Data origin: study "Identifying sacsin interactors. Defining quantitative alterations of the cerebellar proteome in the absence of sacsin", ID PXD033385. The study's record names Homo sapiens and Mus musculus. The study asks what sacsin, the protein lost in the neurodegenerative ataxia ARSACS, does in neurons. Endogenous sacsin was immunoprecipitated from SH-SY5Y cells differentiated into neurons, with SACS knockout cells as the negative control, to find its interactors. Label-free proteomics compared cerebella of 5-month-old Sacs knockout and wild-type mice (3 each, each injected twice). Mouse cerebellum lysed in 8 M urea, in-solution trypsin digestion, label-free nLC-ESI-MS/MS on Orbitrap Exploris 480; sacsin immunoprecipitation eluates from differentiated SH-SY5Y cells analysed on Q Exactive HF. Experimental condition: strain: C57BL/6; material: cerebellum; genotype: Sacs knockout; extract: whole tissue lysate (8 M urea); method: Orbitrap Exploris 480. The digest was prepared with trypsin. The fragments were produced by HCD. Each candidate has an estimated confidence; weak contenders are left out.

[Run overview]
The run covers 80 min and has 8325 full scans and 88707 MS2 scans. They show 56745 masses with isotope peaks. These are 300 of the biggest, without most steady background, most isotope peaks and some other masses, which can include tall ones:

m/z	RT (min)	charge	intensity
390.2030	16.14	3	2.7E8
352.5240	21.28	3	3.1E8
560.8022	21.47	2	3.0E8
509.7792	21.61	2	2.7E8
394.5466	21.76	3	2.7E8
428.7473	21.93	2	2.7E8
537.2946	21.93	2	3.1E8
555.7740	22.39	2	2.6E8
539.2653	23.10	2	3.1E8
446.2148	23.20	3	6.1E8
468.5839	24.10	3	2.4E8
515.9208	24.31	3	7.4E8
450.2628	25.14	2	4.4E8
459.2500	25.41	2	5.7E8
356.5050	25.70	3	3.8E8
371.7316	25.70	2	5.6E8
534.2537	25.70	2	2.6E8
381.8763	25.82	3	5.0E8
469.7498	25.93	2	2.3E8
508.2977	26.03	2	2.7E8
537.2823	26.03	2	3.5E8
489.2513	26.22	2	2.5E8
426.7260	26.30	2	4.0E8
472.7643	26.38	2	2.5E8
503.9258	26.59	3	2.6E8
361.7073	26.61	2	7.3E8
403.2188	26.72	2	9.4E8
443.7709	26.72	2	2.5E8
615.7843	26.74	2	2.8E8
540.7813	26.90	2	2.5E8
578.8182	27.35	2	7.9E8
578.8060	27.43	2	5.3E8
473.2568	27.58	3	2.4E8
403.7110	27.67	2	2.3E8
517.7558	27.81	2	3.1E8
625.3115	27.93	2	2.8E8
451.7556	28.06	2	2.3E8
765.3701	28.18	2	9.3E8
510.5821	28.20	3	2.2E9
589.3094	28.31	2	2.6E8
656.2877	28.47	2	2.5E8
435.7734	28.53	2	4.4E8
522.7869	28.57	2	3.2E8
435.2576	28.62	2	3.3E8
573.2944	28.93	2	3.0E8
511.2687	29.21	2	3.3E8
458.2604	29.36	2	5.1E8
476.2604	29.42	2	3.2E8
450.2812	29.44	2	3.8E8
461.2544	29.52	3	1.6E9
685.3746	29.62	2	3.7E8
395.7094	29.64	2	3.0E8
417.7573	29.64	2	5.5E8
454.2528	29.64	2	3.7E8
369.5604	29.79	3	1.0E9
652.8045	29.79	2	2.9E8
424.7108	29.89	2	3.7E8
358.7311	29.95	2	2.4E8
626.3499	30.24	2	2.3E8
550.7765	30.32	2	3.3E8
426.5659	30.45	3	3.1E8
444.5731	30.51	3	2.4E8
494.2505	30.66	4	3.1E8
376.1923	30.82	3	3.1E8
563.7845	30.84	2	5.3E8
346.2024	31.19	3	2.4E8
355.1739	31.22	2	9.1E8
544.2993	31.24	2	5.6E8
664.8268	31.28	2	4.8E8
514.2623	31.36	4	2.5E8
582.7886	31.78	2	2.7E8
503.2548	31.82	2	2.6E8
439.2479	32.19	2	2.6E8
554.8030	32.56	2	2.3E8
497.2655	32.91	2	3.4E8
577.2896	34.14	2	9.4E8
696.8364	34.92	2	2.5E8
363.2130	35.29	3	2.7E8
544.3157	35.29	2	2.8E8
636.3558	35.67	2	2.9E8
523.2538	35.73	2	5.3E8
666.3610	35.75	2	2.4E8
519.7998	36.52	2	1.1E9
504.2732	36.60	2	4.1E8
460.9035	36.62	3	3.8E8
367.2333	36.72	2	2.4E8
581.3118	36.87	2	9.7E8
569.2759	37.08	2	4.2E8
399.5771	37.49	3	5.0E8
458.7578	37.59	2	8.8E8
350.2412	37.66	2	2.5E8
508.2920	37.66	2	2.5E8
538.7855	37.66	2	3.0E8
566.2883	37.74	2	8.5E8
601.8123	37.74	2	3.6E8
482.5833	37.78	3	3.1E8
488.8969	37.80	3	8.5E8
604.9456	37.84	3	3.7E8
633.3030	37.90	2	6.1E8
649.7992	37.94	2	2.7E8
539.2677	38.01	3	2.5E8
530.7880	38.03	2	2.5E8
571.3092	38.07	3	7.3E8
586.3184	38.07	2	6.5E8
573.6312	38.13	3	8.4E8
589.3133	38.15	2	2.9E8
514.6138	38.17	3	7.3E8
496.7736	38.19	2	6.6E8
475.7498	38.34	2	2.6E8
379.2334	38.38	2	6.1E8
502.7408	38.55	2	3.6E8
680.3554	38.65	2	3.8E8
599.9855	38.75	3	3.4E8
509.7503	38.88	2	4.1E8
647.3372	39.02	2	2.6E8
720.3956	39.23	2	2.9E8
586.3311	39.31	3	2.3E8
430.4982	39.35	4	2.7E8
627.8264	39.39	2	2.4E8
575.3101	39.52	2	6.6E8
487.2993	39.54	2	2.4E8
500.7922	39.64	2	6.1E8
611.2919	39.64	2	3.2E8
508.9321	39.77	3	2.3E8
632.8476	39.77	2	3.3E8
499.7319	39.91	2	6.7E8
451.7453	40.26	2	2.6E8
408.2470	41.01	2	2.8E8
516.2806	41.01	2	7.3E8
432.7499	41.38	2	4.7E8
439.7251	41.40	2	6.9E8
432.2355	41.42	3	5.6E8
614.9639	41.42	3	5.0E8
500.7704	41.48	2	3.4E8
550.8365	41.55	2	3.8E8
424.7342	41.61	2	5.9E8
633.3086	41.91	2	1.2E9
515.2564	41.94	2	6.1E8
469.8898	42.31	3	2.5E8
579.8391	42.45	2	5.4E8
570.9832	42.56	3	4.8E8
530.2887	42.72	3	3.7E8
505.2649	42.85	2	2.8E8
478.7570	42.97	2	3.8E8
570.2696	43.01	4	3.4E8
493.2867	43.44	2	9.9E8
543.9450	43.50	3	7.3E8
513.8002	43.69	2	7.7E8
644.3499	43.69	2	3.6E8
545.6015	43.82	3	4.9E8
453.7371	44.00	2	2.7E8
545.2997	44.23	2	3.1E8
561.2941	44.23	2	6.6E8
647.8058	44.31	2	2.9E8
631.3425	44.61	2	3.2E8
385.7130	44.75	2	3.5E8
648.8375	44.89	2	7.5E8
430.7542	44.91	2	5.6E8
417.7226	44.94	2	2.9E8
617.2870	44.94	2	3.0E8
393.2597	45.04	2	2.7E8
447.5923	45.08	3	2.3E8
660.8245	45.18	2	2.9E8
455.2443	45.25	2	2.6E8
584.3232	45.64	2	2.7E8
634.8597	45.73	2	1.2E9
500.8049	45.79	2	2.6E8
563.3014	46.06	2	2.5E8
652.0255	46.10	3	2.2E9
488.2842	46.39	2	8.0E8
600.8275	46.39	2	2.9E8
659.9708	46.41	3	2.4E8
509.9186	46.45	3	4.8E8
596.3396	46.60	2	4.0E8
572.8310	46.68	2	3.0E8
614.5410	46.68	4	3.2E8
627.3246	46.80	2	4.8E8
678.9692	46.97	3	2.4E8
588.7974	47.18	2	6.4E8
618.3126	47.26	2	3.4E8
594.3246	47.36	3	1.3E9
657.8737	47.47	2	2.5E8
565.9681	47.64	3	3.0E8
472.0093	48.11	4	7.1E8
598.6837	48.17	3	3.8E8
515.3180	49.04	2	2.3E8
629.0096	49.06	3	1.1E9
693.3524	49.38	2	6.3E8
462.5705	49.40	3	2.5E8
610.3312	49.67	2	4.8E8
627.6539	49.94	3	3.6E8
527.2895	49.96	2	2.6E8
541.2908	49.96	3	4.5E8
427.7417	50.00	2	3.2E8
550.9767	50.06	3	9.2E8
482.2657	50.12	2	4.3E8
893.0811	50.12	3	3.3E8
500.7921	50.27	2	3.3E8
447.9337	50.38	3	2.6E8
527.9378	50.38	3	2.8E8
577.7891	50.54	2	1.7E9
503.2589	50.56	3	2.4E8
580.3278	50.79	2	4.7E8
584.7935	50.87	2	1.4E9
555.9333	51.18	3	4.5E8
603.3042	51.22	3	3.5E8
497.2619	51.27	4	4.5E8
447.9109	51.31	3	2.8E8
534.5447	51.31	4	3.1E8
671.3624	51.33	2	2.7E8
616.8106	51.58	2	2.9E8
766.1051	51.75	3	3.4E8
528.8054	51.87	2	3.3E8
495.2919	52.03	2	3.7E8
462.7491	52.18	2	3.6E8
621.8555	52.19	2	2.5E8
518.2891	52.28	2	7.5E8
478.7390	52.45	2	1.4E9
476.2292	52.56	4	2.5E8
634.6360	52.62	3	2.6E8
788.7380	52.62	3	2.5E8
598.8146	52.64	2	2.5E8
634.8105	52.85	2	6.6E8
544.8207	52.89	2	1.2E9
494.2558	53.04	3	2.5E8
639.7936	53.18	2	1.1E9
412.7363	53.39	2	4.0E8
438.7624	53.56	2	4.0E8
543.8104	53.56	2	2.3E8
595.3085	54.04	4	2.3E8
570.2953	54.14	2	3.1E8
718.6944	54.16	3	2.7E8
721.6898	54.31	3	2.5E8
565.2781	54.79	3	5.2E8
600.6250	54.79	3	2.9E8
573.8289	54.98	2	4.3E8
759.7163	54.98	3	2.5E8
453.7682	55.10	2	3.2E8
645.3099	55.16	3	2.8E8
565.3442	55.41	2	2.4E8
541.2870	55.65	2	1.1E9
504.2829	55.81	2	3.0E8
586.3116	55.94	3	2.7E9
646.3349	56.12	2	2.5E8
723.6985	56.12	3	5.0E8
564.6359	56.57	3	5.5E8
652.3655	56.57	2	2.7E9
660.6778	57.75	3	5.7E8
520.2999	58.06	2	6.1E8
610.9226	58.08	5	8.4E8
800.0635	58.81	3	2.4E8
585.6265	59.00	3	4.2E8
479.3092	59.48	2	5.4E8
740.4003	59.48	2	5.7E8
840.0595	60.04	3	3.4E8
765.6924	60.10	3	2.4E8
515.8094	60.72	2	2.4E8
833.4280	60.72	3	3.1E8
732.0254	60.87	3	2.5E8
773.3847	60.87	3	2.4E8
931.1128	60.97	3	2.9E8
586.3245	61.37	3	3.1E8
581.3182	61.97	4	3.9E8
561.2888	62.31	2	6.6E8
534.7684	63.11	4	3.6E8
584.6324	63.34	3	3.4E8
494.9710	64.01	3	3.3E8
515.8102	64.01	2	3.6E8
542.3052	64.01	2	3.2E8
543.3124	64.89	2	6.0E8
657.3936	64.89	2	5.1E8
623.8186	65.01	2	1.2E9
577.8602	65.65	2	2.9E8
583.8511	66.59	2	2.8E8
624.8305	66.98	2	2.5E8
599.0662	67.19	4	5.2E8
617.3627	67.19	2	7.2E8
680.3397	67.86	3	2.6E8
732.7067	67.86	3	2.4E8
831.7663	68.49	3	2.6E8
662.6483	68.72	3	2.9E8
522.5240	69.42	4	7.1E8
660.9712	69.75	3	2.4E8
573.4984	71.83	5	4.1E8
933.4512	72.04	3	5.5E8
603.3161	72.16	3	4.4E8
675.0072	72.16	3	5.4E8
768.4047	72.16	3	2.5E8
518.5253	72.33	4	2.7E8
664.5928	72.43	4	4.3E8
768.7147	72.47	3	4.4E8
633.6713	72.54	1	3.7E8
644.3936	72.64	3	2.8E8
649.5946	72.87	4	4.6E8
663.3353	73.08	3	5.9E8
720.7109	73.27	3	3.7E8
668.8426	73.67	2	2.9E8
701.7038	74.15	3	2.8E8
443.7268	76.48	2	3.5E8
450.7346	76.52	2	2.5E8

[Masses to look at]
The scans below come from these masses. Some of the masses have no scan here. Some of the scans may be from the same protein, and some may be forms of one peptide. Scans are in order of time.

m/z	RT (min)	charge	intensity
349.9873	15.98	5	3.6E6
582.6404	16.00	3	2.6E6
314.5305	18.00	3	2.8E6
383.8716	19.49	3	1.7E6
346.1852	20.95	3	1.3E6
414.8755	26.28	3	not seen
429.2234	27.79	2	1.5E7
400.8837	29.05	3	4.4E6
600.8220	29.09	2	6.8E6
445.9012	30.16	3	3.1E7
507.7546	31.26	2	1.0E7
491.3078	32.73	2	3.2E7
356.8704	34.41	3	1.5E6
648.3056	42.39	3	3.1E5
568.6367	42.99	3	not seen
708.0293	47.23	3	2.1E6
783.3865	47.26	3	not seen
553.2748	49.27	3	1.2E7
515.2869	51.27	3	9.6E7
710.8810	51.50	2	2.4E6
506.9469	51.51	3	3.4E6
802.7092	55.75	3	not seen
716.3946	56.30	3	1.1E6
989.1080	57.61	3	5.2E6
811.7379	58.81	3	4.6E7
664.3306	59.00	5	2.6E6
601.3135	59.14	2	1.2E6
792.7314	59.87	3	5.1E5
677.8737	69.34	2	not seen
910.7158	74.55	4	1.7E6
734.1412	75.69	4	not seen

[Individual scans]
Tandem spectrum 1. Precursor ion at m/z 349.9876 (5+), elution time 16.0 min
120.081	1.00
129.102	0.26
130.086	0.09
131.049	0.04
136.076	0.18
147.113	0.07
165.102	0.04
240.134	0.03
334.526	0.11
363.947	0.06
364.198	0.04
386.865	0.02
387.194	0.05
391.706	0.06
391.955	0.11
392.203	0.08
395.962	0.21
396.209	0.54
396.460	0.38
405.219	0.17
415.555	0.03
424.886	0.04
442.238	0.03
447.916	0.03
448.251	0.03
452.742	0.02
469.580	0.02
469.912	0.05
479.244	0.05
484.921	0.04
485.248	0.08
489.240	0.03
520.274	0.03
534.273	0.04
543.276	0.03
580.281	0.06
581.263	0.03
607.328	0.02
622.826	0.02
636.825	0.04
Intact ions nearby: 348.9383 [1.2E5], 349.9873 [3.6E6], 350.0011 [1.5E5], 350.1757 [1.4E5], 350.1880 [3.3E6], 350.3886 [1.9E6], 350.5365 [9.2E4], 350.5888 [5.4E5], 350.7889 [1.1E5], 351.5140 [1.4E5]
Candidate sequences:
- FQEKPDRRHELYK (prob. 90%)
Protein: Secernin-1 (Scrn1, Q9CZC8)
Fragment annotation: y1+ = 147.113, y7+++ = 334.526, y9++ = 607.328, y9+++ = 405.219, y10+++ = 447.916, y1-H2O+ = 129.102, y1-NH3+ = 130.086, b8-H2O++ = 520.274, immonium F = 120.081, immonium Y = 136.076, y10+++ isotope = 448.251

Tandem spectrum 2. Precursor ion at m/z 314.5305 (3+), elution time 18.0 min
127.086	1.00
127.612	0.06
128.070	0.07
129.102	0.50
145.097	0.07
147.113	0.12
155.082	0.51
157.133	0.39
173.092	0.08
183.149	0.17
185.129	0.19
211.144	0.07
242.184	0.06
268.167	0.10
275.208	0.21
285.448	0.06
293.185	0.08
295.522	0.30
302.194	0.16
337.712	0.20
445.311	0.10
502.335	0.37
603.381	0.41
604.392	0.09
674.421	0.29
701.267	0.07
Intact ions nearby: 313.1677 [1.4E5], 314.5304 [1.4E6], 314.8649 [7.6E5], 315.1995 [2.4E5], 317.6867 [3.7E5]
Candidate sequences:
- GPLATGGIKK (prob. 99%)
Protein: Translation machinery-associated protein 7 (Tma7, Q8K003) (or a close relative)
Fragment annotation: y1+ = 147.113, y2+ = 275.208, y4+ = 445.311, y5+ = 502.335, y6+ = 603.381, y6++ = 302.194, y7+ = 674.421, y7++ = 337.712, y9+++ = 295.522, b2+ = 155.082, b3+ = 268.167, y1-H2O+ = 129.102, y6-H2O++ = 293.185, a2+ = 127.086, int. AT-CO = 145.097, int. LA-CO = 157.133, int. AT = 173.092, int. PL-CO = 183.149, int. LA = 185.129, int. PL = 211.144, int. IK = 242.184

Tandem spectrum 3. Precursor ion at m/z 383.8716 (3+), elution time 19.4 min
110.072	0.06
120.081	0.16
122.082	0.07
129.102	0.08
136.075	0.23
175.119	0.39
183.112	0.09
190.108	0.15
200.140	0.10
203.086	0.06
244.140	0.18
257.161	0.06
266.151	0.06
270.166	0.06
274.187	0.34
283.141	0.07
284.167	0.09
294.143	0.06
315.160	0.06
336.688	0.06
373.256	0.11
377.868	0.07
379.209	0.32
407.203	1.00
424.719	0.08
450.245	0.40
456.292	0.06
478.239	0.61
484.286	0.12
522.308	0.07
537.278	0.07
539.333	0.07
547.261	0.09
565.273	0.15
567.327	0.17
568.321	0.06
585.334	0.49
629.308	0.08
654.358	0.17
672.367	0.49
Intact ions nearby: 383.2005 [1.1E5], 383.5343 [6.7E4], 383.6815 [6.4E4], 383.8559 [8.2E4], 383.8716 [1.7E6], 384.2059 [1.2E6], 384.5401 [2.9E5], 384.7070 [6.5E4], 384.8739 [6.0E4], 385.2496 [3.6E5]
Candidate sequences:
- RSYASET(-h2o)VVR (prob. 85%)
- RSYASE(-h2o)TVVR (prob. 5%)
Protein: Glial fibrillary acidic protein (Gfap, P03995)
Fragment annotation (top candidate): y1+ = 175.119, y2+ = 274.187, y3+ = 373.256, y4+ = 456.292, y5+ = 585.334, y6+ = 672.367, y6++ = 336.688, b2+ = 244.140, b3+ = 407.203, b4+ = 478.239, b5+ = 565.273, b5++ = 283.141, y2-NH3+ = 257.161, y5-H2O+ = 567.327, y5-H2O++ = 284.167, y6-H2O+ = 654.358, b5-H2O+ = 547.261, a3+ = 379.209, a4+ = 450.245, a5+ = 537.278, precursor-H2O+++ = 377.868, int. T(-h2o)V = 183.112, immonium Y = 136.075

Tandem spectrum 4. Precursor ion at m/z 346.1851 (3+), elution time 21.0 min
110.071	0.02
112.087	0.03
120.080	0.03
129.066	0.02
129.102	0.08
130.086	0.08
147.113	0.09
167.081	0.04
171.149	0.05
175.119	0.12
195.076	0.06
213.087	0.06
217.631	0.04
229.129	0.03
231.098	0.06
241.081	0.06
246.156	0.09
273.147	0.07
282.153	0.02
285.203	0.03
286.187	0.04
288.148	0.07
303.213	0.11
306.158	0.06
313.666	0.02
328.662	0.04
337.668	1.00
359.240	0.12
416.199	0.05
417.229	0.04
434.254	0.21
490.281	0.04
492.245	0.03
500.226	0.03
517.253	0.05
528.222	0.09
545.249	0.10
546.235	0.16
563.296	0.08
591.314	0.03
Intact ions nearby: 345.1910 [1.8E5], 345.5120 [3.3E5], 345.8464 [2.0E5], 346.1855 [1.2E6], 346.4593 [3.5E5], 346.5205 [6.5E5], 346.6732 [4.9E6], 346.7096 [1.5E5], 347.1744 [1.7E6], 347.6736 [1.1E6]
Candidate sequences:
- LTGDAFREK (prob. 60%)
Protein: Thioredoxin domain-containing protein 12 (Txndc12, Q9CQU0), if the peptide is right
Fragment annotation: y1+ = 147.113, y1-H2O+ = 129.102, y1-NH3+ = 130.086, immonium R-NH3 = 112.087, immonium F = 120.080

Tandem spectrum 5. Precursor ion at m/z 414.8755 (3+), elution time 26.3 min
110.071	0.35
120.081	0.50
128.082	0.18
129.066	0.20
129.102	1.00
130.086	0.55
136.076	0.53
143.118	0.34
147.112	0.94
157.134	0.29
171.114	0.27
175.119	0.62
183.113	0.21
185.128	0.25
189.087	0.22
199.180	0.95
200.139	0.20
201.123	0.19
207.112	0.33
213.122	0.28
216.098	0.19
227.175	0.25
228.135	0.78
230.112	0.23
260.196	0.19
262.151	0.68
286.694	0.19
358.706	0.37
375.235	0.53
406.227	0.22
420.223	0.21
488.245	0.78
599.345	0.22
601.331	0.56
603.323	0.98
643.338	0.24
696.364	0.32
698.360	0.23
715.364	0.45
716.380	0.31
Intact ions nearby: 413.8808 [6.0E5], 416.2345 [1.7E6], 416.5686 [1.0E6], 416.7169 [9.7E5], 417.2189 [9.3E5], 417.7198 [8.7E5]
Candidate sequences: unknown

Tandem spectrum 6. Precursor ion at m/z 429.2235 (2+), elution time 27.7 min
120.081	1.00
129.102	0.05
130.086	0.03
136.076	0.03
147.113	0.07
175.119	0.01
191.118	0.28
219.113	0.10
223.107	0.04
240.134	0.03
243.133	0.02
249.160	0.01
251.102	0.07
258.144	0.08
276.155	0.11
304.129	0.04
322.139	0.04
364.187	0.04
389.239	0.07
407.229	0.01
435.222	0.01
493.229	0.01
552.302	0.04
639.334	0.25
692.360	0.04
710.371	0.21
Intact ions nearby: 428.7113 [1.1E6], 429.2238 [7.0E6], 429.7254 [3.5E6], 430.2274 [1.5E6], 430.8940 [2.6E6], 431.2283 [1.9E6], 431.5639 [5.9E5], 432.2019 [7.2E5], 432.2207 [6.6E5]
Candidate sequences:
- FASYIEK (prob. 99%)
Protein: Glial fibrillary acidic protein (Gfap, P03995)
Fragment annotation: y1+ = 147.113, y2+ = 276.155, y3+ = 389.239, y4+ = 552.302, y5+ = 639.334, y6+ = 710.371, b2+ = 219.113, y1-H2O+ = 129.102, y1-NH3+ = 130.086, y2-H2O+ = 258.144, y6-H2O+ = 692.360, a2+ = 191.118, int. SY-CO = 223.107, int. IE = 243.133, int. SY = 251.102, int. ASY-H2O = 304.129, int. ASY = 322.139, int. SYI = 364.187, int. ASYI = 435.222, int. SYIE = 493.229, immonium F = 120.081, immonium Y = 136.076

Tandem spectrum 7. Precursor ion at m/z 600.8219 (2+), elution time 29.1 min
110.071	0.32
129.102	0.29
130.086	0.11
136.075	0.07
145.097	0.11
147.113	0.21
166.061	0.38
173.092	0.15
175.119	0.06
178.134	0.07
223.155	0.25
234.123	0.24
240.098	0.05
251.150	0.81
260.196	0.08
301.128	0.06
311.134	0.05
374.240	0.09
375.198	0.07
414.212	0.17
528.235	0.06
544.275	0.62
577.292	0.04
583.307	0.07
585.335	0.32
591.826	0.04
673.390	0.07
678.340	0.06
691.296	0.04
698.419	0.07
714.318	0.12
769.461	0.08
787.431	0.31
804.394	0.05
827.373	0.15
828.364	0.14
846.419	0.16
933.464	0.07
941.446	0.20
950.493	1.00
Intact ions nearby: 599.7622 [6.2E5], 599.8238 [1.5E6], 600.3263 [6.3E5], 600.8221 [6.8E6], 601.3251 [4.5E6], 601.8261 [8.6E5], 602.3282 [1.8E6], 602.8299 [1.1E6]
Candidate sequences:
- LHYNEGLNIK (prob. 99%)
Protein: Protein phosphatase inhibitor 2 (Ppp1r2, Q9DCL8) (or a close relative)
Fragment annotation: y1+ = 147.113, y2+ = 260.196, y3+ = 374.240, y6+ = 673.390, y7+ = 787.431, y8+ = 950.493, y9++ = 544.275, b2+ = 251.150, b3+ = 414.212, b6+ = 714.318, b8+ = 941.446, y1-H2O+ = 129.102, y1-NH3+ = 130.086, y8-NH3+ = 933.464, a2+ = 223.155, int. HY = 301.128, immonium H = 110.071, immonium Y = 136.075

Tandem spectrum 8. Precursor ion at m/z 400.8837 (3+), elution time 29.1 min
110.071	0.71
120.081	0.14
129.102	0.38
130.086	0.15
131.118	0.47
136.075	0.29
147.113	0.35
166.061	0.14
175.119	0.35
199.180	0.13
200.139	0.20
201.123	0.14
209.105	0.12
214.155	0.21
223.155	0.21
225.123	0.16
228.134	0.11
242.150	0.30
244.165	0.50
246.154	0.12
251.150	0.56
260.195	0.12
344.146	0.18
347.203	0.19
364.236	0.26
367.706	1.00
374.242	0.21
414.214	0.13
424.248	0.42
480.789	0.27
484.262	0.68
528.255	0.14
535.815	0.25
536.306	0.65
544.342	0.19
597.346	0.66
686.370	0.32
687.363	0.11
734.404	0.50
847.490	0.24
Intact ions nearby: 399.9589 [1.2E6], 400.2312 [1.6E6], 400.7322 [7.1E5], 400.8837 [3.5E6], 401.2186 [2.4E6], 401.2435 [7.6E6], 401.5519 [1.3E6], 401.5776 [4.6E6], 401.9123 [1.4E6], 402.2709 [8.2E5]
Same neutral mass as scan 7, in a different charge state and at about the same time. The peaks in common include that scan's b2+, b3+, y1+, y2+ and y3+.
Candidate sequences:
- LHYNEGLNIK (prob. 99%)
Protein: Protein phosphatase inhibitor 2 (Ppp1r2, Q9DCL8) (or a close relative)
Fragment annotation: y1+ = 147.113, y2+ = 260.195, y3+ = 374.242, y4++ = 244.165, y5+ = 544.342, b2+ = 251.150, b3+ = 414.214, b4+ = 528.255, y1-H2O+ = 129.102, y1-NH3+ = 130.086, a2+ = 223.155, immonium H = 110.071, immonium Y = 136.075
Looks chimeric with: LQILHIHTAR (3+, m/z 401.24): y1+ = 175.119, b2+ = 242.150, y2+ = 246.154, y3+ = 347.203, y4+ = 484.262, y5+ = 597.346, y6+ = 734.404, y7+ = 847.490

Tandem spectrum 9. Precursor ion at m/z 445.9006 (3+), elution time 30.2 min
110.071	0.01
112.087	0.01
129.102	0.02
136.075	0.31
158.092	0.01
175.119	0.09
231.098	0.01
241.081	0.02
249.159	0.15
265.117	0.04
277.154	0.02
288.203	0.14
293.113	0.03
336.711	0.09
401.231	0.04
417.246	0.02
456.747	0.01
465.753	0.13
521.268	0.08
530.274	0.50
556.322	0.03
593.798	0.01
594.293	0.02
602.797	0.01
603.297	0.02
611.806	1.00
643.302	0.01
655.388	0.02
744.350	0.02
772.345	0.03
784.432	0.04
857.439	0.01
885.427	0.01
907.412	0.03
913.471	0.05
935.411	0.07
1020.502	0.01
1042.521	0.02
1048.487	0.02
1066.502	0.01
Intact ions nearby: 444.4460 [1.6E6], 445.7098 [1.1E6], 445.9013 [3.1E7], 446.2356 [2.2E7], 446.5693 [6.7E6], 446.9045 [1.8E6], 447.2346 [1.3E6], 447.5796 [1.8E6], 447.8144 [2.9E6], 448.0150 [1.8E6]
Candidate sequences:
- IYEEEVRELR (prob. 99%)
Protein: Glial fibrillary acidic protein (Gfap, P03995)
Fragment annotation: y1+ = 175.119, y2+ = 288.203, y3+ = 417.246, y5++ = 336.711, y6++ = 401.231, y7++ = 465.753, y8++ = 530.274, y9++ = 611.806, b2+ = 277.154, b8+ = 1048.487, y1-NH3+ = 158.092, y4-NH3+ = 556.322, y5-NH3+ = 655.388, y6-NH3+ = 784.432, y7-NH3+ = 913.471, y7-H2O++ = 456.747, y8-NH3+ = 1042.521, y8-H2O++ = 521.268, y9-H2O++ = 602.797, y9-NH3++ = 603.297, a2+ = 249.159, a8+ = 1020.502, int. YE-CO = 265.117, int. YE = 293.113, immonium R-NH3 = 112.087, immonium Y = 136.075

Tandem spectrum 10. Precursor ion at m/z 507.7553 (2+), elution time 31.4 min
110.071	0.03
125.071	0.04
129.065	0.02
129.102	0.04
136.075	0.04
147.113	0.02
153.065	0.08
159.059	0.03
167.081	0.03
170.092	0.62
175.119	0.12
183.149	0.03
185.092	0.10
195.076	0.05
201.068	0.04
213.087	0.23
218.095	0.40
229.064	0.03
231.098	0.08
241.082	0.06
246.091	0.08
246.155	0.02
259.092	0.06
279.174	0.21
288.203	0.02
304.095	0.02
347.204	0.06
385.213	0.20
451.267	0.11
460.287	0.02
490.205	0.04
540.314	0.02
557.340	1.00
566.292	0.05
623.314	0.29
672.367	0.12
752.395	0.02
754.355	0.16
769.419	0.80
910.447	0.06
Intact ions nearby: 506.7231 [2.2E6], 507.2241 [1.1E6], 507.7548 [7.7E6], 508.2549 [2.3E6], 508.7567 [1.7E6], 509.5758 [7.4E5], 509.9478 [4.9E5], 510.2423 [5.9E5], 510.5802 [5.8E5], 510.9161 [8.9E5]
Candidate sequences:
- NMPDPITAR (prob. 99%)
Protein: Serine hydrolase RBBP9 (Rbbp9, O88851)
Fragment annotation: y1+ = 175.119, y2+ = 246.155, y3+ = 347.204, y4+ = 460.287, y5+ = 557.340, y5++ = 279.174, y6+ = 672.367, y7+ = 769.419, y7++ = 385.213, b2+ = 246.091, y5-NH3+ = 540.314, y7-NH3+ = 752.395, b2-NH3+ = 229.064, a2+ = 218.095, int. PD-CO = 185.092, int. PD = 213.087

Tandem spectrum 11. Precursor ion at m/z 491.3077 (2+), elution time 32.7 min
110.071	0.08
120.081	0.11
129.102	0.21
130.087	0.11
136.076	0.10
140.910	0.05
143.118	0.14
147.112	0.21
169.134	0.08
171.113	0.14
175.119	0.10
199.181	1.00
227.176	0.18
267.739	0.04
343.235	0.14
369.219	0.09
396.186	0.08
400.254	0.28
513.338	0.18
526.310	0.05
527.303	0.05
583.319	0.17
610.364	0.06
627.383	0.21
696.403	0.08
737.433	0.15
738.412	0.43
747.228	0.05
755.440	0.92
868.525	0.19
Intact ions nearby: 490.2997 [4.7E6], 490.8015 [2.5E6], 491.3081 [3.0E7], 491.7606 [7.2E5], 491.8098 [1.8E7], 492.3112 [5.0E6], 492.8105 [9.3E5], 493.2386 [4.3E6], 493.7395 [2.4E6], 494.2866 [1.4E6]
Candidate sequences:
- LIQNLGPVK (prob. 99%)
Protein: Inositol polyphosphate 1-phosphatase (Inpp1, P49442)
Fragment annotation: y1+ = 147.112, y3+ = 343.235, y4+ = 400.254, y5+ = 513.338, y6+ = 627.383, y7+ = 755.440, y8+ = 868.525, b2+ = 227.176, y1-H2O+ = 129.102, y1-NH3+ = 130.087, y6-NH3+ = 610.364, y7-NH3+ = 738.412, a2+ = 199.181, int. LG-CO = 143.118, int. LG = 171.113

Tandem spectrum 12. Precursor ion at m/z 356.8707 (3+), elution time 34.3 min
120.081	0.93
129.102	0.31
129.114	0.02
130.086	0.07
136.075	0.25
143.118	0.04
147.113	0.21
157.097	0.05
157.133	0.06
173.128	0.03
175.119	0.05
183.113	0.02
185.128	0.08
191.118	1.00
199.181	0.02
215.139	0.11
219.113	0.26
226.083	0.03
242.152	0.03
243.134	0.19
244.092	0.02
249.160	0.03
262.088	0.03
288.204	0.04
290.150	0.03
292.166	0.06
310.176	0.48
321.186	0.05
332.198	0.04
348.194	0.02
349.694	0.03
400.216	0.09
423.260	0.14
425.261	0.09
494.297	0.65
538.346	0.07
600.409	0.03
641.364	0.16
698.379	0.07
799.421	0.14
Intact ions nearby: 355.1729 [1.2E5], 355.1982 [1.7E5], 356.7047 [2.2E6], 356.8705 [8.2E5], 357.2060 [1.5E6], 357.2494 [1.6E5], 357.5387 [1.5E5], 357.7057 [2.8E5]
Candidate sequences:
- LGVTC(cam)IHIR (prob. 90%)
- LANQFAIYK picked at isotope +1 (prob. 5%)
Protein: Magnesium-dependent phosphatase 1 (Mdp1, Q9D967)
Fragment annotation (top candidate): y1+ = 175.119, y2+ = 288.204, y3+ = 425.261, y4+ = 538.346, y5+ = 698.379, y5++ = 349.694, y6+ = 799.421, y6++ = 400.216, a2+ = 143.118, immonium R = 129.114

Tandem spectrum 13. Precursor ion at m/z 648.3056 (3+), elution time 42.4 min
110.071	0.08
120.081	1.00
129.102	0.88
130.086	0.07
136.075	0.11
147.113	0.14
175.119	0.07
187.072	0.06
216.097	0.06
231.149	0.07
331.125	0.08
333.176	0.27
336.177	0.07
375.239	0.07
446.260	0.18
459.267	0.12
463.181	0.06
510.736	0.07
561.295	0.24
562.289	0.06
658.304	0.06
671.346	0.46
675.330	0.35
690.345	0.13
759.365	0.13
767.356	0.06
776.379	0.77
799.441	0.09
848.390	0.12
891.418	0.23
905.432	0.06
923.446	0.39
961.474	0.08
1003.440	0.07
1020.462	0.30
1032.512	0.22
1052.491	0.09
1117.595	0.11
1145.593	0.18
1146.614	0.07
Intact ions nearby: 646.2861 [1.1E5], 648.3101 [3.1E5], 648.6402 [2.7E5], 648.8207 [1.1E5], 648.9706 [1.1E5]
Candidate sequences:
- KVFGEESNEFTNDLGEK (prob. 99%)
Protein: Inositol polyphosphate 1-phosphatase (Inpp1, P49442)
Fragment annotation: y1+ = 147.113, y3+ = 333.176, y4+ = 446.260, y6+ = 675.330, y7+ = 776.379, y8+ = 923.446, y9+ = 1052.491, b3+ = 375.239, b6+ = 690.345, b8+ = 891.418, b9+ = 1020.462, b9++ = 510.736, y1-H2O+ = 129.102, y1-NH3+ = 130.086, y6-NH3+ = 658.304, y8-H2O+ = 905.432, b7-H2O+ = 759.365, b9-NH3+ = 1003.440, int. GE = 187.072, int. TN = 216.097, int. ESN = 331.125, int. FGEE = 463.181, immonium F = 120.081

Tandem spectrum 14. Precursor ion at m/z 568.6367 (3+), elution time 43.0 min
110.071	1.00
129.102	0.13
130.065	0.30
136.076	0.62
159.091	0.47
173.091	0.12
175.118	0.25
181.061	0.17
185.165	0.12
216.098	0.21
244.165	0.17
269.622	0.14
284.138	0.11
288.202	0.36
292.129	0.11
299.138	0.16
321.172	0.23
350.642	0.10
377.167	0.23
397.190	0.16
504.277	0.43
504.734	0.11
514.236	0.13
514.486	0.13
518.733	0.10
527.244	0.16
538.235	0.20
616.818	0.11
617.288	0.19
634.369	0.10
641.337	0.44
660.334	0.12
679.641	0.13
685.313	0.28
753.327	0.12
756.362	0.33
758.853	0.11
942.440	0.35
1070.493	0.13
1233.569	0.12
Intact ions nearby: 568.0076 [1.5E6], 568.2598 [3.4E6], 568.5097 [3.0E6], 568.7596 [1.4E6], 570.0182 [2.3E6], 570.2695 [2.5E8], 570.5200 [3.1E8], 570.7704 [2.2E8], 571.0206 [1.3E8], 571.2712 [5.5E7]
Candidate sequences:
- TALVSPGKVDLMTSER (prob. 90%)
Protein: G protein-regulated inducer of neurite outgrowth 1 (Gprin1, Q3UNH4)
Fragment annotation: y1+ = 175.118, y11++ = 616.818, y12++ = 660.334, b2+ = 173.091

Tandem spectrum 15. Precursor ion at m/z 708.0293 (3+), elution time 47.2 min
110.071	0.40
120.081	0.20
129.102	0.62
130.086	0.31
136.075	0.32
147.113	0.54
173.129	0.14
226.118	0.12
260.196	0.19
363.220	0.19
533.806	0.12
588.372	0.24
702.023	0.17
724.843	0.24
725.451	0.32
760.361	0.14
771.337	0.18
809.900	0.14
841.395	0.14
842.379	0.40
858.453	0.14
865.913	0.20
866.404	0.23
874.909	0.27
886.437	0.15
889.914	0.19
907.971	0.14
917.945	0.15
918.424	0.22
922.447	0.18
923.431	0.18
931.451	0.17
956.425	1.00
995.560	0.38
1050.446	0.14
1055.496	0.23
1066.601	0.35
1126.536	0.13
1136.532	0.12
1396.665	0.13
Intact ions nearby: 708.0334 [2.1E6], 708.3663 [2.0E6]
Candidate sequences:
- (fo)-IM(ox)RPDDANVAGNVHGGTILK (prob. 30%)
Protein: Cytosolic acyl coenzyme A thioester hydrolase (Acot7, Q91V12), if the peptide is right
Fragment annotation: y1+ = 147.113, y2+ = 260.196, y6+ = 588.372, y7++ = 363.220, y10+ = 995.560, y11+ = 1066.601, y11++ = 533.806, y1-H2O+ = 129.102, y1-NH3+ = 130.086, b17-H2O++ = 866.404, b18-NH3++ = 923.431, precursor-H2O+++ = 702.023, immonium H = 110.071

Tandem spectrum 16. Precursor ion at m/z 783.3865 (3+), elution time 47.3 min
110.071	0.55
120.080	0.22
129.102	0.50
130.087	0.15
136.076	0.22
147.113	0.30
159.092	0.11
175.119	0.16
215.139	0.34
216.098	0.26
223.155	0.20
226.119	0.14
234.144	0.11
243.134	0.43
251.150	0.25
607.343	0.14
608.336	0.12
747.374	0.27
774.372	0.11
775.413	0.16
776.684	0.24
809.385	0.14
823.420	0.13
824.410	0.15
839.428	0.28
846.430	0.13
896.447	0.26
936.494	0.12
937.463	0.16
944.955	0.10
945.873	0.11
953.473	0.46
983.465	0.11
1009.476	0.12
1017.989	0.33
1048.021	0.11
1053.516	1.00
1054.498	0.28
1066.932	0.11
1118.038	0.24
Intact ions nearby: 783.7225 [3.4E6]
Candidate sequences:
- LEAENNLAAYRQEADEATLAR (prob. 99%)
Protein: Glial fibrillary acidic protein (Gfap, P03995)
Fragment annotation: y1+ = 175.119, y8+ = 846.430, y13++ = 747.374, y15++ = 839.428, y16++ = 896.447, y17++ = 953.473, y18++ = 1017.989, y19++ = 1053.516, y20++ = 1118.038, b2+ = 243.134, y14-NH3++ = 774.372, y18-NH3++ = 1009.476, a2+ = 215.139, immonium Y = 136.076

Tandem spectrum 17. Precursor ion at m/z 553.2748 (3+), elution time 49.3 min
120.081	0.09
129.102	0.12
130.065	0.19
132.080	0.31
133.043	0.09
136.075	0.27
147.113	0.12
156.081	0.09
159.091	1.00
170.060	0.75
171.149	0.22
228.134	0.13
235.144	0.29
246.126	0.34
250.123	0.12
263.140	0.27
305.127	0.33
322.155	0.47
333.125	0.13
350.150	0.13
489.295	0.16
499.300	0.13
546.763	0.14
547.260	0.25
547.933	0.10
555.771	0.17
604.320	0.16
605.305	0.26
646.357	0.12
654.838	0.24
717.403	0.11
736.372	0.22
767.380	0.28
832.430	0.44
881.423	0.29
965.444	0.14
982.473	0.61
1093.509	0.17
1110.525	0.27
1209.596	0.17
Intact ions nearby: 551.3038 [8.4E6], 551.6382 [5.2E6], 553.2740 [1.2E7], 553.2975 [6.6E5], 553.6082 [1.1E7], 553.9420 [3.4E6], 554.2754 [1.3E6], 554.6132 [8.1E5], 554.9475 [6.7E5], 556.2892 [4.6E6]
Candidate sequences:
- WYVVQTNYDRWK (prob. 99%)
Protein: Acid ceramidase (Asah1, Q9WV54)
Fragment annotation: y1+ = 147.113, y3+ = 489.295, y4+ = 604.320, y5+ = 767.380, y6+ = 881.423, y7+ = 982.473, y8+ = 1110.525, y8++ = 555.771, y9+ = 1209.596, y9++ = 605.305, y10++ = 654.838, y11++ = 736.372, b2+ = 350.150, y1-H2O+ = 129.102, y7-NH3+ = 965.444, y8-NH3+ = 1093.509, y8-H2O++ = 546.763, y8-NH3++ = 547.260, a2+ = 322.155, int. VQ = 228.134, int. YV-CO = 235.144, int. YV = 263.140, immonium Y = 136.075, immonium W = 159.091

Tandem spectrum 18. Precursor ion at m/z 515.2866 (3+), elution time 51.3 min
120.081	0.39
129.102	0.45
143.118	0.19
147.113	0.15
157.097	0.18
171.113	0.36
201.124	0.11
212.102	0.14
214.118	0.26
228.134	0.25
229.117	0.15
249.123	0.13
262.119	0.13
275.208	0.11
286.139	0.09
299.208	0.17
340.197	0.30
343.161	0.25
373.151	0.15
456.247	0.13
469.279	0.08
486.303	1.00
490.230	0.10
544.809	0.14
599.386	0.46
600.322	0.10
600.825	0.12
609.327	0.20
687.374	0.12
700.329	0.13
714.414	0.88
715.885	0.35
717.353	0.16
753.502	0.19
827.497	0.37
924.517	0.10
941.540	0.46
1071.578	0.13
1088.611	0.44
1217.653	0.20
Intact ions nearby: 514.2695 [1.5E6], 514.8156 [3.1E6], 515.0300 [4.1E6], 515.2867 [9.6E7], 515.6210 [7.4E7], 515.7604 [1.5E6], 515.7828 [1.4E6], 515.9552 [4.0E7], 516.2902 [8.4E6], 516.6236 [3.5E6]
Candidate sequences:
- LGGVEFNIDLPNKK (prob. 99%)
Protein: Copper transport protein ATOX1 (Atox1, O08997)
Fragment annotation: y1+ = 147.113, y2+ = 275.208, y4+ = 486.303, y5+ = 599.386, y6+ = 714.414, y7+ = 827.497, y8+ = 941.540, y9+ = 1088.611, y9++ = 544.809, y10+ = 1217.653, y10++ = 609.327, y12++ = 687.374, y13++ = 715.885, b2+ = 171.113, b3+ = 228.134, b5+ = 456.247, b7+ = 717.353, y1-H2O+ = 129.102, y4-NH3+ = 469.279, y8-NH3+ = 924.517, y9-NH3+ = 1071.578, y10-H2O++ = 600.322, b7-NH3+ = 700.329, a2+ = 143.118, int. GV = 157.097, int. VE-CO = 201.124, int. PN = 212.102, int. GGV = 214.118, int. VE = 229.117, int. FN = 262.119, int. GVE = 286.139, int. PNK = 340.197, int. NID = 343.161, int. VEFN = 490.230, immonium F = 120.081, y10-H2O++ isotope = 600.825

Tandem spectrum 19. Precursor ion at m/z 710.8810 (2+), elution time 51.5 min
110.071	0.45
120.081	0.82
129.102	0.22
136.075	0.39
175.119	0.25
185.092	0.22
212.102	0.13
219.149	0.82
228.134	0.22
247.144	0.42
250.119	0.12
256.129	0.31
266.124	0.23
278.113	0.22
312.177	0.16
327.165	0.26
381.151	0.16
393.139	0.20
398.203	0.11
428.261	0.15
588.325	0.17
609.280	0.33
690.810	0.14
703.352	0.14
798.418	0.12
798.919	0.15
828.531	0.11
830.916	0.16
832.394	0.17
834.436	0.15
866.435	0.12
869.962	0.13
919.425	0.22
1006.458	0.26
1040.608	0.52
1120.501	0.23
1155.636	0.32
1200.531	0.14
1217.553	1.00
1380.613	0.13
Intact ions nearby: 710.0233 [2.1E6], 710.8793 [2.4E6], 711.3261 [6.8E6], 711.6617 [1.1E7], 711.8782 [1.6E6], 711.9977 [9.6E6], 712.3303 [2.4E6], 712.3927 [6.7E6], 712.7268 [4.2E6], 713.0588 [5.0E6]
Candidate sequences:
- HQDPDSLIAGVIR (prob. 90%)
Protein: TBC1 domain family member 17 (Tbc1d17, Q8BYH7)
Fragment annotation: y1+ = 175.119, y8+ = 828.531, y10+ = 1040.608, y11+ = 1155.636, b2+ = 266.124, b3+ = 381.151, immonium H = 110.071

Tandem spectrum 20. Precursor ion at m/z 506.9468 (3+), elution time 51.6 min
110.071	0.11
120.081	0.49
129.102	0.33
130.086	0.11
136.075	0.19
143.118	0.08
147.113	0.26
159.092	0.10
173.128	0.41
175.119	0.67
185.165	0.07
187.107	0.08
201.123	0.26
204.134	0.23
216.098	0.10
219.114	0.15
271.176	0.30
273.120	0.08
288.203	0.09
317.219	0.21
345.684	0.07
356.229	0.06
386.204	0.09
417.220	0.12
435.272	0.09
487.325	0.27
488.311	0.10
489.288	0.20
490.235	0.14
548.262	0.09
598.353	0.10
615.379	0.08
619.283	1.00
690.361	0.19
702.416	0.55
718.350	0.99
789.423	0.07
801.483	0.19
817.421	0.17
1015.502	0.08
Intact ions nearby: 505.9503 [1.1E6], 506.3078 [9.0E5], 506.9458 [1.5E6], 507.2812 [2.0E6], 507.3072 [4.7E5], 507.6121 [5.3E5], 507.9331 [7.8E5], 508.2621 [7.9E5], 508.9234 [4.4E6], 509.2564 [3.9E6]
Candidate sequences:
- ARFDEVVSQGLLGK (prob. 99%)
Protein: Delphilin (Grid2ip, Q0QWG9)
Fragment annotation: y1+ = 147.113, y2+ = 204.134, y3+ = 317.219, y5+ = 487.325, y6+ = 615.379, y7+ = 702.416, y8+ = 801.483, b4+ = 490.235, b5+ = 619.283, b6+ = 718.350, b7+ = 817.421, y1-H2O+ = 129.102, y1-NH3+ = 130.086, y2-NH3+ = 187.107, y6-NH3+ = 598.353, a6+ = 690.361, a7+ = 789.423, int. SQ = 216.098, int. SQG = 273.120, int. SQGL = 386.204, immonium F = 120.081

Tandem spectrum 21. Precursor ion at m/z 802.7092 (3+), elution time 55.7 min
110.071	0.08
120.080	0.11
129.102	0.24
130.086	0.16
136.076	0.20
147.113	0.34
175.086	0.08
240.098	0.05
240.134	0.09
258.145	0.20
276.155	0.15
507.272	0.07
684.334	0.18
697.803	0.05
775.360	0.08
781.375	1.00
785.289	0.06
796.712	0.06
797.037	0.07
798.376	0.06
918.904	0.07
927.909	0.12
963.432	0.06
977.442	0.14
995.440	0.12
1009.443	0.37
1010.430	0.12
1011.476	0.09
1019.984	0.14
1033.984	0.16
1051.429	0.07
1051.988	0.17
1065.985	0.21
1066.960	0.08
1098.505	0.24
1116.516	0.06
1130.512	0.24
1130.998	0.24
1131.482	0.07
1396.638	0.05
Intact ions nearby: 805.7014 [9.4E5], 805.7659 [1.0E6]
Candidate sequences:
- ASERAEM(ox)MELNDRFASYIEK (prob. 50%)
- ASERAEMM(ox)ELNDRFASYIEK (prob. 40%)
Protein: Glial fibrillary acidic protein (Gfap, P03995)
Fragment annotation (top candidate): y1+ = 147.113, y2+ = 276.155, y8++ = 507.272, b9+ = 1051.429, b16++ = 927.909, b17++ = 1009.443, b18++ = 1065.985, b19++ = 1130.512, y1-H2O+ = 129.102, y1-NH3+ = 130.086, y2-H2O+ = 258.145, b16-H2O++ = 918.904, precursor-CH4SO+++ = 781.375, precursor-H2O+++ = 796.712, precursor-NH3+++ = 797.037, immonium F = 120.080, immonium Y = 136.076

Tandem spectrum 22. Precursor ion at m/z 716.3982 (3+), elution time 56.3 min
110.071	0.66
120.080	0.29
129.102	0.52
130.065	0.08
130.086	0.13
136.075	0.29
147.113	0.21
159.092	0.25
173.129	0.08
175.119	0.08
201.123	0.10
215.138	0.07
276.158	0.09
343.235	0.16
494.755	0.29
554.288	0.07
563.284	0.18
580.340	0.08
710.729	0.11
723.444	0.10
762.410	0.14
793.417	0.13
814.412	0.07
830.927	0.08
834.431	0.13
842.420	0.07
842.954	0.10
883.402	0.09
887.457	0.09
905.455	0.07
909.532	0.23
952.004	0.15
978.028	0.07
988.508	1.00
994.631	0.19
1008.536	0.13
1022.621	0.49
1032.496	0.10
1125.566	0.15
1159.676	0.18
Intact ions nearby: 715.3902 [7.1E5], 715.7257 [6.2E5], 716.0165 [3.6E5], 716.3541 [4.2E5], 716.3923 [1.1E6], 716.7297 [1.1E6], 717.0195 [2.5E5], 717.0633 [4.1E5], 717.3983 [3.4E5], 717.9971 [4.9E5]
Candidate sequences:
- GRIPVLSWIHPESQATVTR (prob. 90%)
Protein: Phosphatidylinositol-3,5-bisphosphate 3-phosphatase MTMR2 (Mtmr2, Q9Z2D1)
Fragment annotation: y1+ = 175.119, y7+ = 762.410, y9+ = 988.508, y9++ = 494.755, y10+ = 1125.566, y10++ = 563.284, b7+ = 723.444, b8+ = 909.532, b9+ = 1022.621, b10+ = 1159.676, b10++ = 580.340, y10-H2O++ = 554.288, b18-H2O++ = 978.028, precursor-NH3+++ = 710.729, int. LS-CO = 173.129, int. LS = 201.123, immonium H = 110.071, immonium W = 159.092

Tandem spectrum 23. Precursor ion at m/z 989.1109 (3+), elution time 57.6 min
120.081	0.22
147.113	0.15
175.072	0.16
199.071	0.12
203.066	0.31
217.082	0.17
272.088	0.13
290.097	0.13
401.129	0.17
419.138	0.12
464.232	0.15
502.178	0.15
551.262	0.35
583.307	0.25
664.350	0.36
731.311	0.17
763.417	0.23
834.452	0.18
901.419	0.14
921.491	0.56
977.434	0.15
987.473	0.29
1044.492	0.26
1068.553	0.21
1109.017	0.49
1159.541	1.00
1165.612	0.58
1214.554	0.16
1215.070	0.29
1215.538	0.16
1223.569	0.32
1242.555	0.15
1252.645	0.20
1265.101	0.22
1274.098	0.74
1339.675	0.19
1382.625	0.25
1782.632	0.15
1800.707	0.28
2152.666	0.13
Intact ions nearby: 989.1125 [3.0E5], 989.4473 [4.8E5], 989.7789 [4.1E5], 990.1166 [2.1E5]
Candidate sequences:
- SDSETQTENSDREFSSPFSAVISTSEK (prob. 99%)
Protein: Inositol polyphosphate 1-phosphatase (Inpp1, P49442)
Fragment annotation: y1+ = 147.113, y4+ = 464.232, y5+ = 551.262, y6+ = 664.350, y7+ = 763.417, y8+ = 834.452, y9+ = 921.491, y10+ = 1068.553, y11+ = 1165.612, y11++ = 583.307, y12+ = 1252.645, y13+ = 1339.675, y18++ = 987.473, y19++ = 1044.492, y20++ = 1109.017, y21++ = 1159.541, y22++ = 1223.569, y23++ = 1274.098, b2+ = 203.066, b3+ = 290.097, b4+ = 419.138, b16+ = 1800.707, y22-H2O++ = 1214.554, y22-NH3++ = 1215.070, y23-H2O++ = 1265.101, b3-H2O+ = 272.088, b4-H2O+ = 401.129, b5-H2O+ = 502.178, b23-H2O++ = 1242.555, a2+ = 175.072, int. SE-H2O = 199.071, int. SE = 217.082, immonium F = 120.081

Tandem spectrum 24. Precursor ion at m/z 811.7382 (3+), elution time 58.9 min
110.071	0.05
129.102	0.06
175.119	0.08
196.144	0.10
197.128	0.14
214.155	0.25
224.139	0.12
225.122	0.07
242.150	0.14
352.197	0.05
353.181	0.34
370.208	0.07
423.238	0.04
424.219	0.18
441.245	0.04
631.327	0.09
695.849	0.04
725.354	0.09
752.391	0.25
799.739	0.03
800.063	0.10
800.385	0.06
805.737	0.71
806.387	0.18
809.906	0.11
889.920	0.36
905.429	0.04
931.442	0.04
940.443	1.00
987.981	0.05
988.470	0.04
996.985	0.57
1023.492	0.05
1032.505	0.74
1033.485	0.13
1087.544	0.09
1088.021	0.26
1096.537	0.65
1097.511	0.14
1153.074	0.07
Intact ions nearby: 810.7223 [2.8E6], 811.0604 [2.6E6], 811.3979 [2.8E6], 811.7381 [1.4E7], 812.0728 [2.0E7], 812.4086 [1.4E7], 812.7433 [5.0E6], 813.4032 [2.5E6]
Candidate sequences:
- QLQALTC(cam)DLESLRGTNESLER (prob. 99%)
Protein: Glial fibrillary acidic protein (Gfap, P03995)
Fragment annotation: y1+ = 175.119, y8+ = 905.429, y11++ = 631.327, y12++ = 695.849, y13++ = 752.391, y14++ = 809.906, y15++ = 889.920, y16++ = 940.443, y17++ = 996.985, y18++ = 1032.505, y19++ = 1096.537, y20++ = 1153.074, b2+ = 242.150, b3+ = 370.208, b4+ = 441.245, y16-H2O++ = 931.442, y17-H2O++ = 987.981, y17-NH3++ = 988.470, y18-H2O++ = 1023.492, y19-NH3++ = 1088.021, b2-H2O+ = 224.139, b2-NH3+ = 225.122, b3-H2O+ = 352.197, b3-NH3+ = 353.181, b4-H2O+ = 423.238, b4-NH3+ = 424.219, a2+ = 214.155, precursor-H2O+++ = 805.737

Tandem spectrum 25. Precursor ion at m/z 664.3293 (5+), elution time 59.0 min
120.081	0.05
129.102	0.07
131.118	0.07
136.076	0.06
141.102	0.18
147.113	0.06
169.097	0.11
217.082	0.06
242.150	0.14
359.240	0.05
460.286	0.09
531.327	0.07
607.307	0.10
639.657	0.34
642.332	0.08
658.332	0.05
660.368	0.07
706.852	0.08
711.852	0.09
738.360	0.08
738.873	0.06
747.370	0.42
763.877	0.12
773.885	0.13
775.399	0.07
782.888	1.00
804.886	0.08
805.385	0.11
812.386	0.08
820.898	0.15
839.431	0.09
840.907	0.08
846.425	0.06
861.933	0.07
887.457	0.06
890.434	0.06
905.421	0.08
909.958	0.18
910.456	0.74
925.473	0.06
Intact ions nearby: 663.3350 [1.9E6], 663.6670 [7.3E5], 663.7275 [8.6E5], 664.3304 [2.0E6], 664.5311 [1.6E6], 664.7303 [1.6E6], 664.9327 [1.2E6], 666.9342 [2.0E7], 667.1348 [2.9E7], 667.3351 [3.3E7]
Against scan 16, the neutral mass is about 969.47 Da heavier. Shared peaks include scan 16's y8+, y13++ and y15++.
Candidate sequences:
- LQDETNLRLEAENNLAAYRQEADEATLAR (prob. 99%)
Protein: Glial fibrillary acidic protein (Gfap, P03995)
Fragment annotation: y3+ = 359.240, y4+ = 460.286, y5+ = 531.327, y6+ = 660.368, y7+ = 775.399, y8+ = 846.425, y12++ = 711.852, y13++ = 747.370, y14++ = 782.888, y15++ = 839.431, b2+ = 242.150, b11++ = 642.332, b12++ = 706.852, b13++ = 763.877, b14++ = 820.898, y13-H2O++ = 738.360, y14-H2O++ = 773.885, b14-NH3++ = 812.386, immonium Y = 136.076

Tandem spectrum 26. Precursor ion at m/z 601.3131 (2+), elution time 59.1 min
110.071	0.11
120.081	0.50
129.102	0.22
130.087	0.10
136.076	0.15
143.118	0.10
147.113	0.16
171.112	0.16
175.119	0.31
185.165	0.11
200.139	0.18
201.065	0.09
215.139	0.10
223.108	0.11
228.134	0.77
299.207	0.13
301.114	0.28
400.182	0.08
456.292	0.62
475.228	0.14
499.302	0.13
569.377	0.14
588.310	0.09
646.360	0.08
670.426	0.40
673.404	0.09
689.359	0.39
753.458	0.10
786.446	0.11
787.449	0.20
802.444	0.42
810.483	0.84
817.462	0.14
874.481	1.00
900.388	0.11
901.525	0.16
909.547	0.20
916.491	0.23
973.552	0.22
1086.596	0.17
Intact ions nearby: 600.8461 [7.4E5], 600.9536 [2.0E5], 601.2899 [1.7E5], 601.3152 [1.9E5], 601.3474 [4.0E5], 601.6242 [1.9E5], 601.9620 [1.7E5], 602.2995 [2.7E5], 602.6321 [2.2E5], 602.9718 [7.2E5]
Candidate sequences: no confident match

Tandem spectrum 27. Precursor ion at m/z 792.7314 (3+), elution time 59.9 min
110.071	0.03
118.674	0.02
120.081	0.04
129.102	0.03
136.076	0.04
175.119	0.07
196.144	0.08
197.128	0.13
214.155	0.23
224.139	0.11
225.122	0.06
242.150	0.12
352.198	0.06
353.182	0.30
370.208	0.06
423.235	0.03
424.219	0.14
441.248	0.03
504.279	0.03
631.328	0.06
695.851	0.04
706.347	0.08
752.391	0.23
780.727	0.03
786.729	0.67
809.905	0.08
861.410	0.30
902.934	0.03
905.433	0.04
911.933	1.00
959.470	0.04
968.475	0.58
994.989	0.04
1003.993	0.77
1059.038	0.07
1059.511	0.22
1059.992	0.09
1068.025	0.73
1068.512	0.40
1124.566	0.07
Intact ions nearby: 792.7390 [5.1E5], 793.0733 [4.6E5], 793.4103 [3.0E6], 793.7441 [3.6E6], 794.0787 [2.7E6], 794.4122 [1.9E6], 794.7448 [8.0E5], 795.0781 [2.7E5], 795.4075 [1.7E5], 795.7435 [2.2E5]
Relative to scan 24, the neutral mass is about 57.02 Da lighter. Recurring here: that scan's b3+, b4+, y1+, y8+, y11++, y12++, y13++ and y14++. Moved by the same mass, divided by the ion's charge: that scan's y15++ to 861.410, y16++ to 911.933, y17++ to 968.475, y18++ to 1003.993, y19++ to 1068.025.
Candidate sequences:
- QLQALTCDLESLRGTNESLER (prob. 99%)
Protein: Glial fibrillary acidic protein (Gfap, P03995)
Fragment annotation: y1+ = 175.119, y4+ = 504.279, y8+ = 905.433, y11++ = 631.328, y12++ = 695.851, y13++ = 752.391, y14++ = 809.905, y15++ = 861.410, y16++ = 911.933, y17++ = 968.475, y18++ = 1003.993, y19++ = 1068.025, y20++ = 1124.566, b2+ = 242.150, b3+ = 370.208, b4+ = 441.248, y16-H2O++ = 902.934, y17-H2O++ = 959.470, y18-H2O++ = 994.989, y19-NH3++ = 1059.511, b2-H2O+ = 224.139, b2-NH3+ = 225.122, b3-H2O+ = 352.198, b3-NH3+ = 353.182, b4-H2O+ = 423.235, b4-NH3+ = 424.219, a2+ = 214.155, precursor-H2O+++ = 786.729

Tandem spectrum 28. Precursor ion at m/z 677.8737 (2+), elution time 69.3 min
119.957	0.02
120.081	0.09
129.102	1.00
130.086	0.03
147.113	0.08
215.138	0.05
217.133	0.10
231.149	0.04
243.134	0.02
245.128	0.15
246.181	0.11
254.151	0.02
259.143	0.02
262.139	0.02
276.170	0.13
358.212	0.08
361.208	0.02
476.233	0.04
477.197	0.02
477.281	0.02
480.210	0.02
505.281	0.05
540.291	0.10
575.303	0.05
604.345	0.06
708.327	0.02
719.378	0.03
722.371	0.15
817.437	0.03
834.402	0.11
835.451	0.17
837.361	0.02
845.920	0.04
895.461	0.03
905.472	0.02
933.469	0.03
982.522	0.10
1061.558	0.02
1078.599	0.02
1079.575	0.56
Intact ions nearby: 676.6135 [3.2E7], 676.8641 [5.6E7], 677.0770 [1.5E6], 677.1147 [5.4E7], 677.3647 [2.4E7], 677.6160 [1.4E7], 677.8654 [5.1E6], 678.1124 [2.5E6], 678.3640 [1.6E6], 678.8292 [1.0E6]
Candidate sequences:
- FKPFIFVDDVK (prob. 99%)
Protein: Secernin-1 (Scrn1, Q9CZC8)
Fragment annotation: y1+ = 147.113, y2+ = 246.181, y3+ = 361.208, y4+ = 476.233, y5+ = 575.303, y6+ = 722.371, y7+ = 835.451, y8+ = 982.522, y9+ = 1079.575, y9++ = 540.291, y10++ = 604.345, b2+ = 276.170, y1-H2O+ = 129.102, y1-NH3+ = 130.086, y7-H2O+ = 817.437, y9-H2O+ = 1061.558, b2-NH3+ = 259.143, int. PF-CO = 217.133, int. PF = 245.128, int. PFI = 358.212, int. FVDD = 477.197, int. PFIF = 505.281, int. PFIFVD = 719.378, immonium F = 120.081

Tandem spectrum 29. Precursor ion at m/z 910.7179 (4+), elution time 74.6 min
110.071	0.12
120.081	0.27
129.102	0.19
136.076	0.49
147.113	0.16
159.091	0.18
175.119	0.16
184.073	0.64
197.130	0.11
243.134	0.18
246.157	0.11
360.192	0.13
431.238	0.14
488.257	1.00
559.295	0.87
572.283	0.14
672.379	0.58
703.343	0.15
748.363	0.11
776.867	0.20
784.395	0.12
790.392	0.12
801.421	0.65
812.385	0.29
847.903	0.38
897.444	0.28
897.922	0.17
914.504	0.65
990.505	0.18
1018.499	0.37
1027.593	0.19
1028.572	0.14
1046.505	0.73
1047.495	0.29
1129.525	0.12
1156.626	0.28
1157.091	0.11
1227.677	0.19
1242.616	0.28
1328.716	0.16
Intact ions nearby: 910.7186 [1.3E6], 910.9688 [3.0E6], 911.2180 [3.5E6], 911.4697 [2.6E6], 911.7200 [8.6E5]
Candidate sequences:
- GNYAERVGAGAPVYM(ox)AAVLEYLTAEILELAGNAAR (prob. 99%)
Protein: Histone H2A type 2-A (Hist2h2aa1, Q6GSS7) (or a close relative)
Fragment annotation: y1+ = 175.119, y2+ = 246.157, y4+ = 431.238, y5+ = 488.257, y6+ = 559.295, y7+ = 672.379, y8+ = 801.421, y9+ = 914.504, y10+ = 1027.593, y11+ = 1156.626, y12+ = 1227.677, y13+ = 1328.716, b7+ = 790.392, b11+ = 1046.505, b12++ = 572.283, b13+ = 1242.616, b14++ = 703.343, b15++ = 776.867, b16++ = 812.385, b17++ = 847.903, b18++ = 897.444, b20++ = 1018.499, y8-NH3+ = 784.395, int. PV = 197.130, int. LE = 243.134, int. PVY = 360.192, immonium Y = 136.076

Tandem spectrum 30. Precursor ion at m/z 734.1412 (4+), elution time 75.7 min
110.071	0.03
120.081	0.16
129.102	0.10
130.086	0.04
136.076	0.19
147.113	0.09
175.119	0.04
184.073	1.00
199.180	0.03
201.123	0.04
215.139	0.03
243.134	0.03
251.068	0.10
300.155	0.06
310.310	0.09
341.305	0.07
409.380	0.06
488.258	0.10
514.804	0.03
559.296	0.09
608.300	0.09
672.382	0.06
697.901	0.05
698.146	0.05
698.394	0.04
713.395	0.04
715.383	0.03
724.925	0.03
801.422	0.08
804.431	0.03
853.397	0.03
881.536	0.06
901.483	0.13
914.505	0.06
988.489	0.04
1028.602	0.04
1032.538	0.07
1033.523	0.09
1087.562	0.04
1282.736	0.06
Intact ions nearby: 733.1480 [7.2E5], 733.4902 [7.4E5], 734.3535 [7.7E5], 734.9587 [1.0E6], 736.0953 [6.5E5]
Relative to scan 29, the neutral mass is about 706.31 Da lighter. Recurring here: that scan's y1+, y5+, y6+, y7+, y8+ and y9+.
Candidate sequences:
- VGAGAPVYMAAVLEYLTAEILELAGNAAR (prob. 90%)
Protein: Histone H2A type 2-A (Hist2h2aa1, Q6GSS7) (or a close relative)
Fragment annotation: y1+ = 175.119, y5+ = 488.258, y6+ = 559.296, y7+ = 672.382, y8+ = 801.422, y9+ = 914.505, b8+ = 715.383, b11+ = 988.489, b12+ = 1087.562, a2+ = 129.102, immonium Y = 136.076

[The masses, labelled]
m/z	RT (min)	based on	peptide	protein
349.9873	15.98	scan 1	FQEKPDRRHELYK	Scrn1
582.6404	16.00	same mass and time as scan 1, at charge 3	FQEKPDRRHELYK	Scrn1
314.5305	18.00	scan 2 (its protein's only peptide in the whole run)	GPLATGGIKK	Tma7 (or a close relative) (rests on one peptide)
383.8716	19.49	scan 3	RSYASET(-h2o)VVR (site uncertain)	Gfap
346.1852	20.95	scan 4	LTGDAFREK (uncertain)	Txndc12, if the peptide is right
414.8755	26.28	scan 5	no label	-
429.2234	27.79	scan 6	FASYIEK	Gfap
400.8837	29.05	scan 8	LHYNEGLNIK	Ppp1r2 (or a close relative)
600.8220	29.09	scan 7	LHYNEGLNIK	Ppp1r2 (or a close relative)
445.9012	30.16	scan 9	IYEEEVRELR	Gfap
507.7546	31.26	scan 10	NMPDPITAR	Rbbp9
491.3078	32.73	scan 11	LIQNLGPVK	Inpp1
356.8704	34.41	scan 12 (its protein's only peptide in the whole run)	LGVTC(cam)IHIR	Mdp1 (rests on one peptide)
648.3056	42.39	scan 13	KVFGEESNEFTNDLGEK	Inpp1
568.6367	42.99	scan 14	TALVSPGKVDLMTSER	Gprin1
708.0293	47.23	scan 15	(fo)-IM(ox)RPDDANVAGNVHGGTILK (only a guess)	Acot7, if the peptide is right
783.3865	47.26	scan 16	LEAENNLAAYRQEADEATLAR	Gfap
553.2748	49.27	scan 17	WYVVQTNYDRWK	Asah1
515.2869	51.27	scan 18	LGGVEFNIDLPNKK	Atox1
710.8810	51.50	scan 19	HQDPDSLIAGVIR	Tbc1d17
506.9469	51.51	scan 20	ARFDEVVSQGLLGK	Grid2ip
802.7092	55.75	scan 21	ASERAEM(ox)MELNDRFASYIEK (site uncertain)	Gfap
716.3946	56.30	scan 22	GRIPVLSWIHPESQATVTR	Mtmr2
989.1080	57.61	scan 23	SDSETQTENSDREFSSPFSAVISTSEK	Inpp1
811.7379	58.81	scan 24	QLQALTC(cam)DLESLRGTNESLER	Gfap
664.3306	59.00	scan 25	LQDETNLRLEAENNLAAYRQEADEATLAR	Gfap
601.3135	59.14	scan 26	no label	-
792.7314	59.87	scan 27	QLQALTCDLESLRGTNESLER	Gfap
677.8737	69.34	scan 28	FKPFIFVDDVK	Scrn1
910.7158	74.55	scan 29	GNYAERVGAGAPVYM(ox)AAVLEYLTAEILELAGNAAR	Hist2h2aa1 (or a close relative)
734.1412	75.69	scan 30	VGAGAPVYMAAVLEYLTAEILELAGNAAR	Hist2h2aa1 (or a close relative)

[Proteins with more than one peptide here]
- Scans 1 and 28: 2 peptides of Secernin-1 (Scrn1, Q9CZC8). These scans cover residues 305-315 and 337-349 of its 414 residues.
- Scans 3, 6, 9, 16, 21, 24, 25 and 27: 7 peptides of Glial fibrillary acidic protein (Gfap, P03995). These scans cover residues 11-20, 64-83, 152-180, 200-209 and 285-305 of its 430 residues.
- Scans 11, 13 and 23: 3 peptides of Inositol polyphosphate 1-phosphatase (Inpp1, P49442). These scans cover residues 75-91, 240-266 and 385-393 of its 396 residues.
- Scans 29 and 30: 2 peptides of Histone H2A type 2-A (Hist2h2aa1, Q6GSS7). These scans cover residues 38-72 of its 130 residues. Each could also come from a close relative.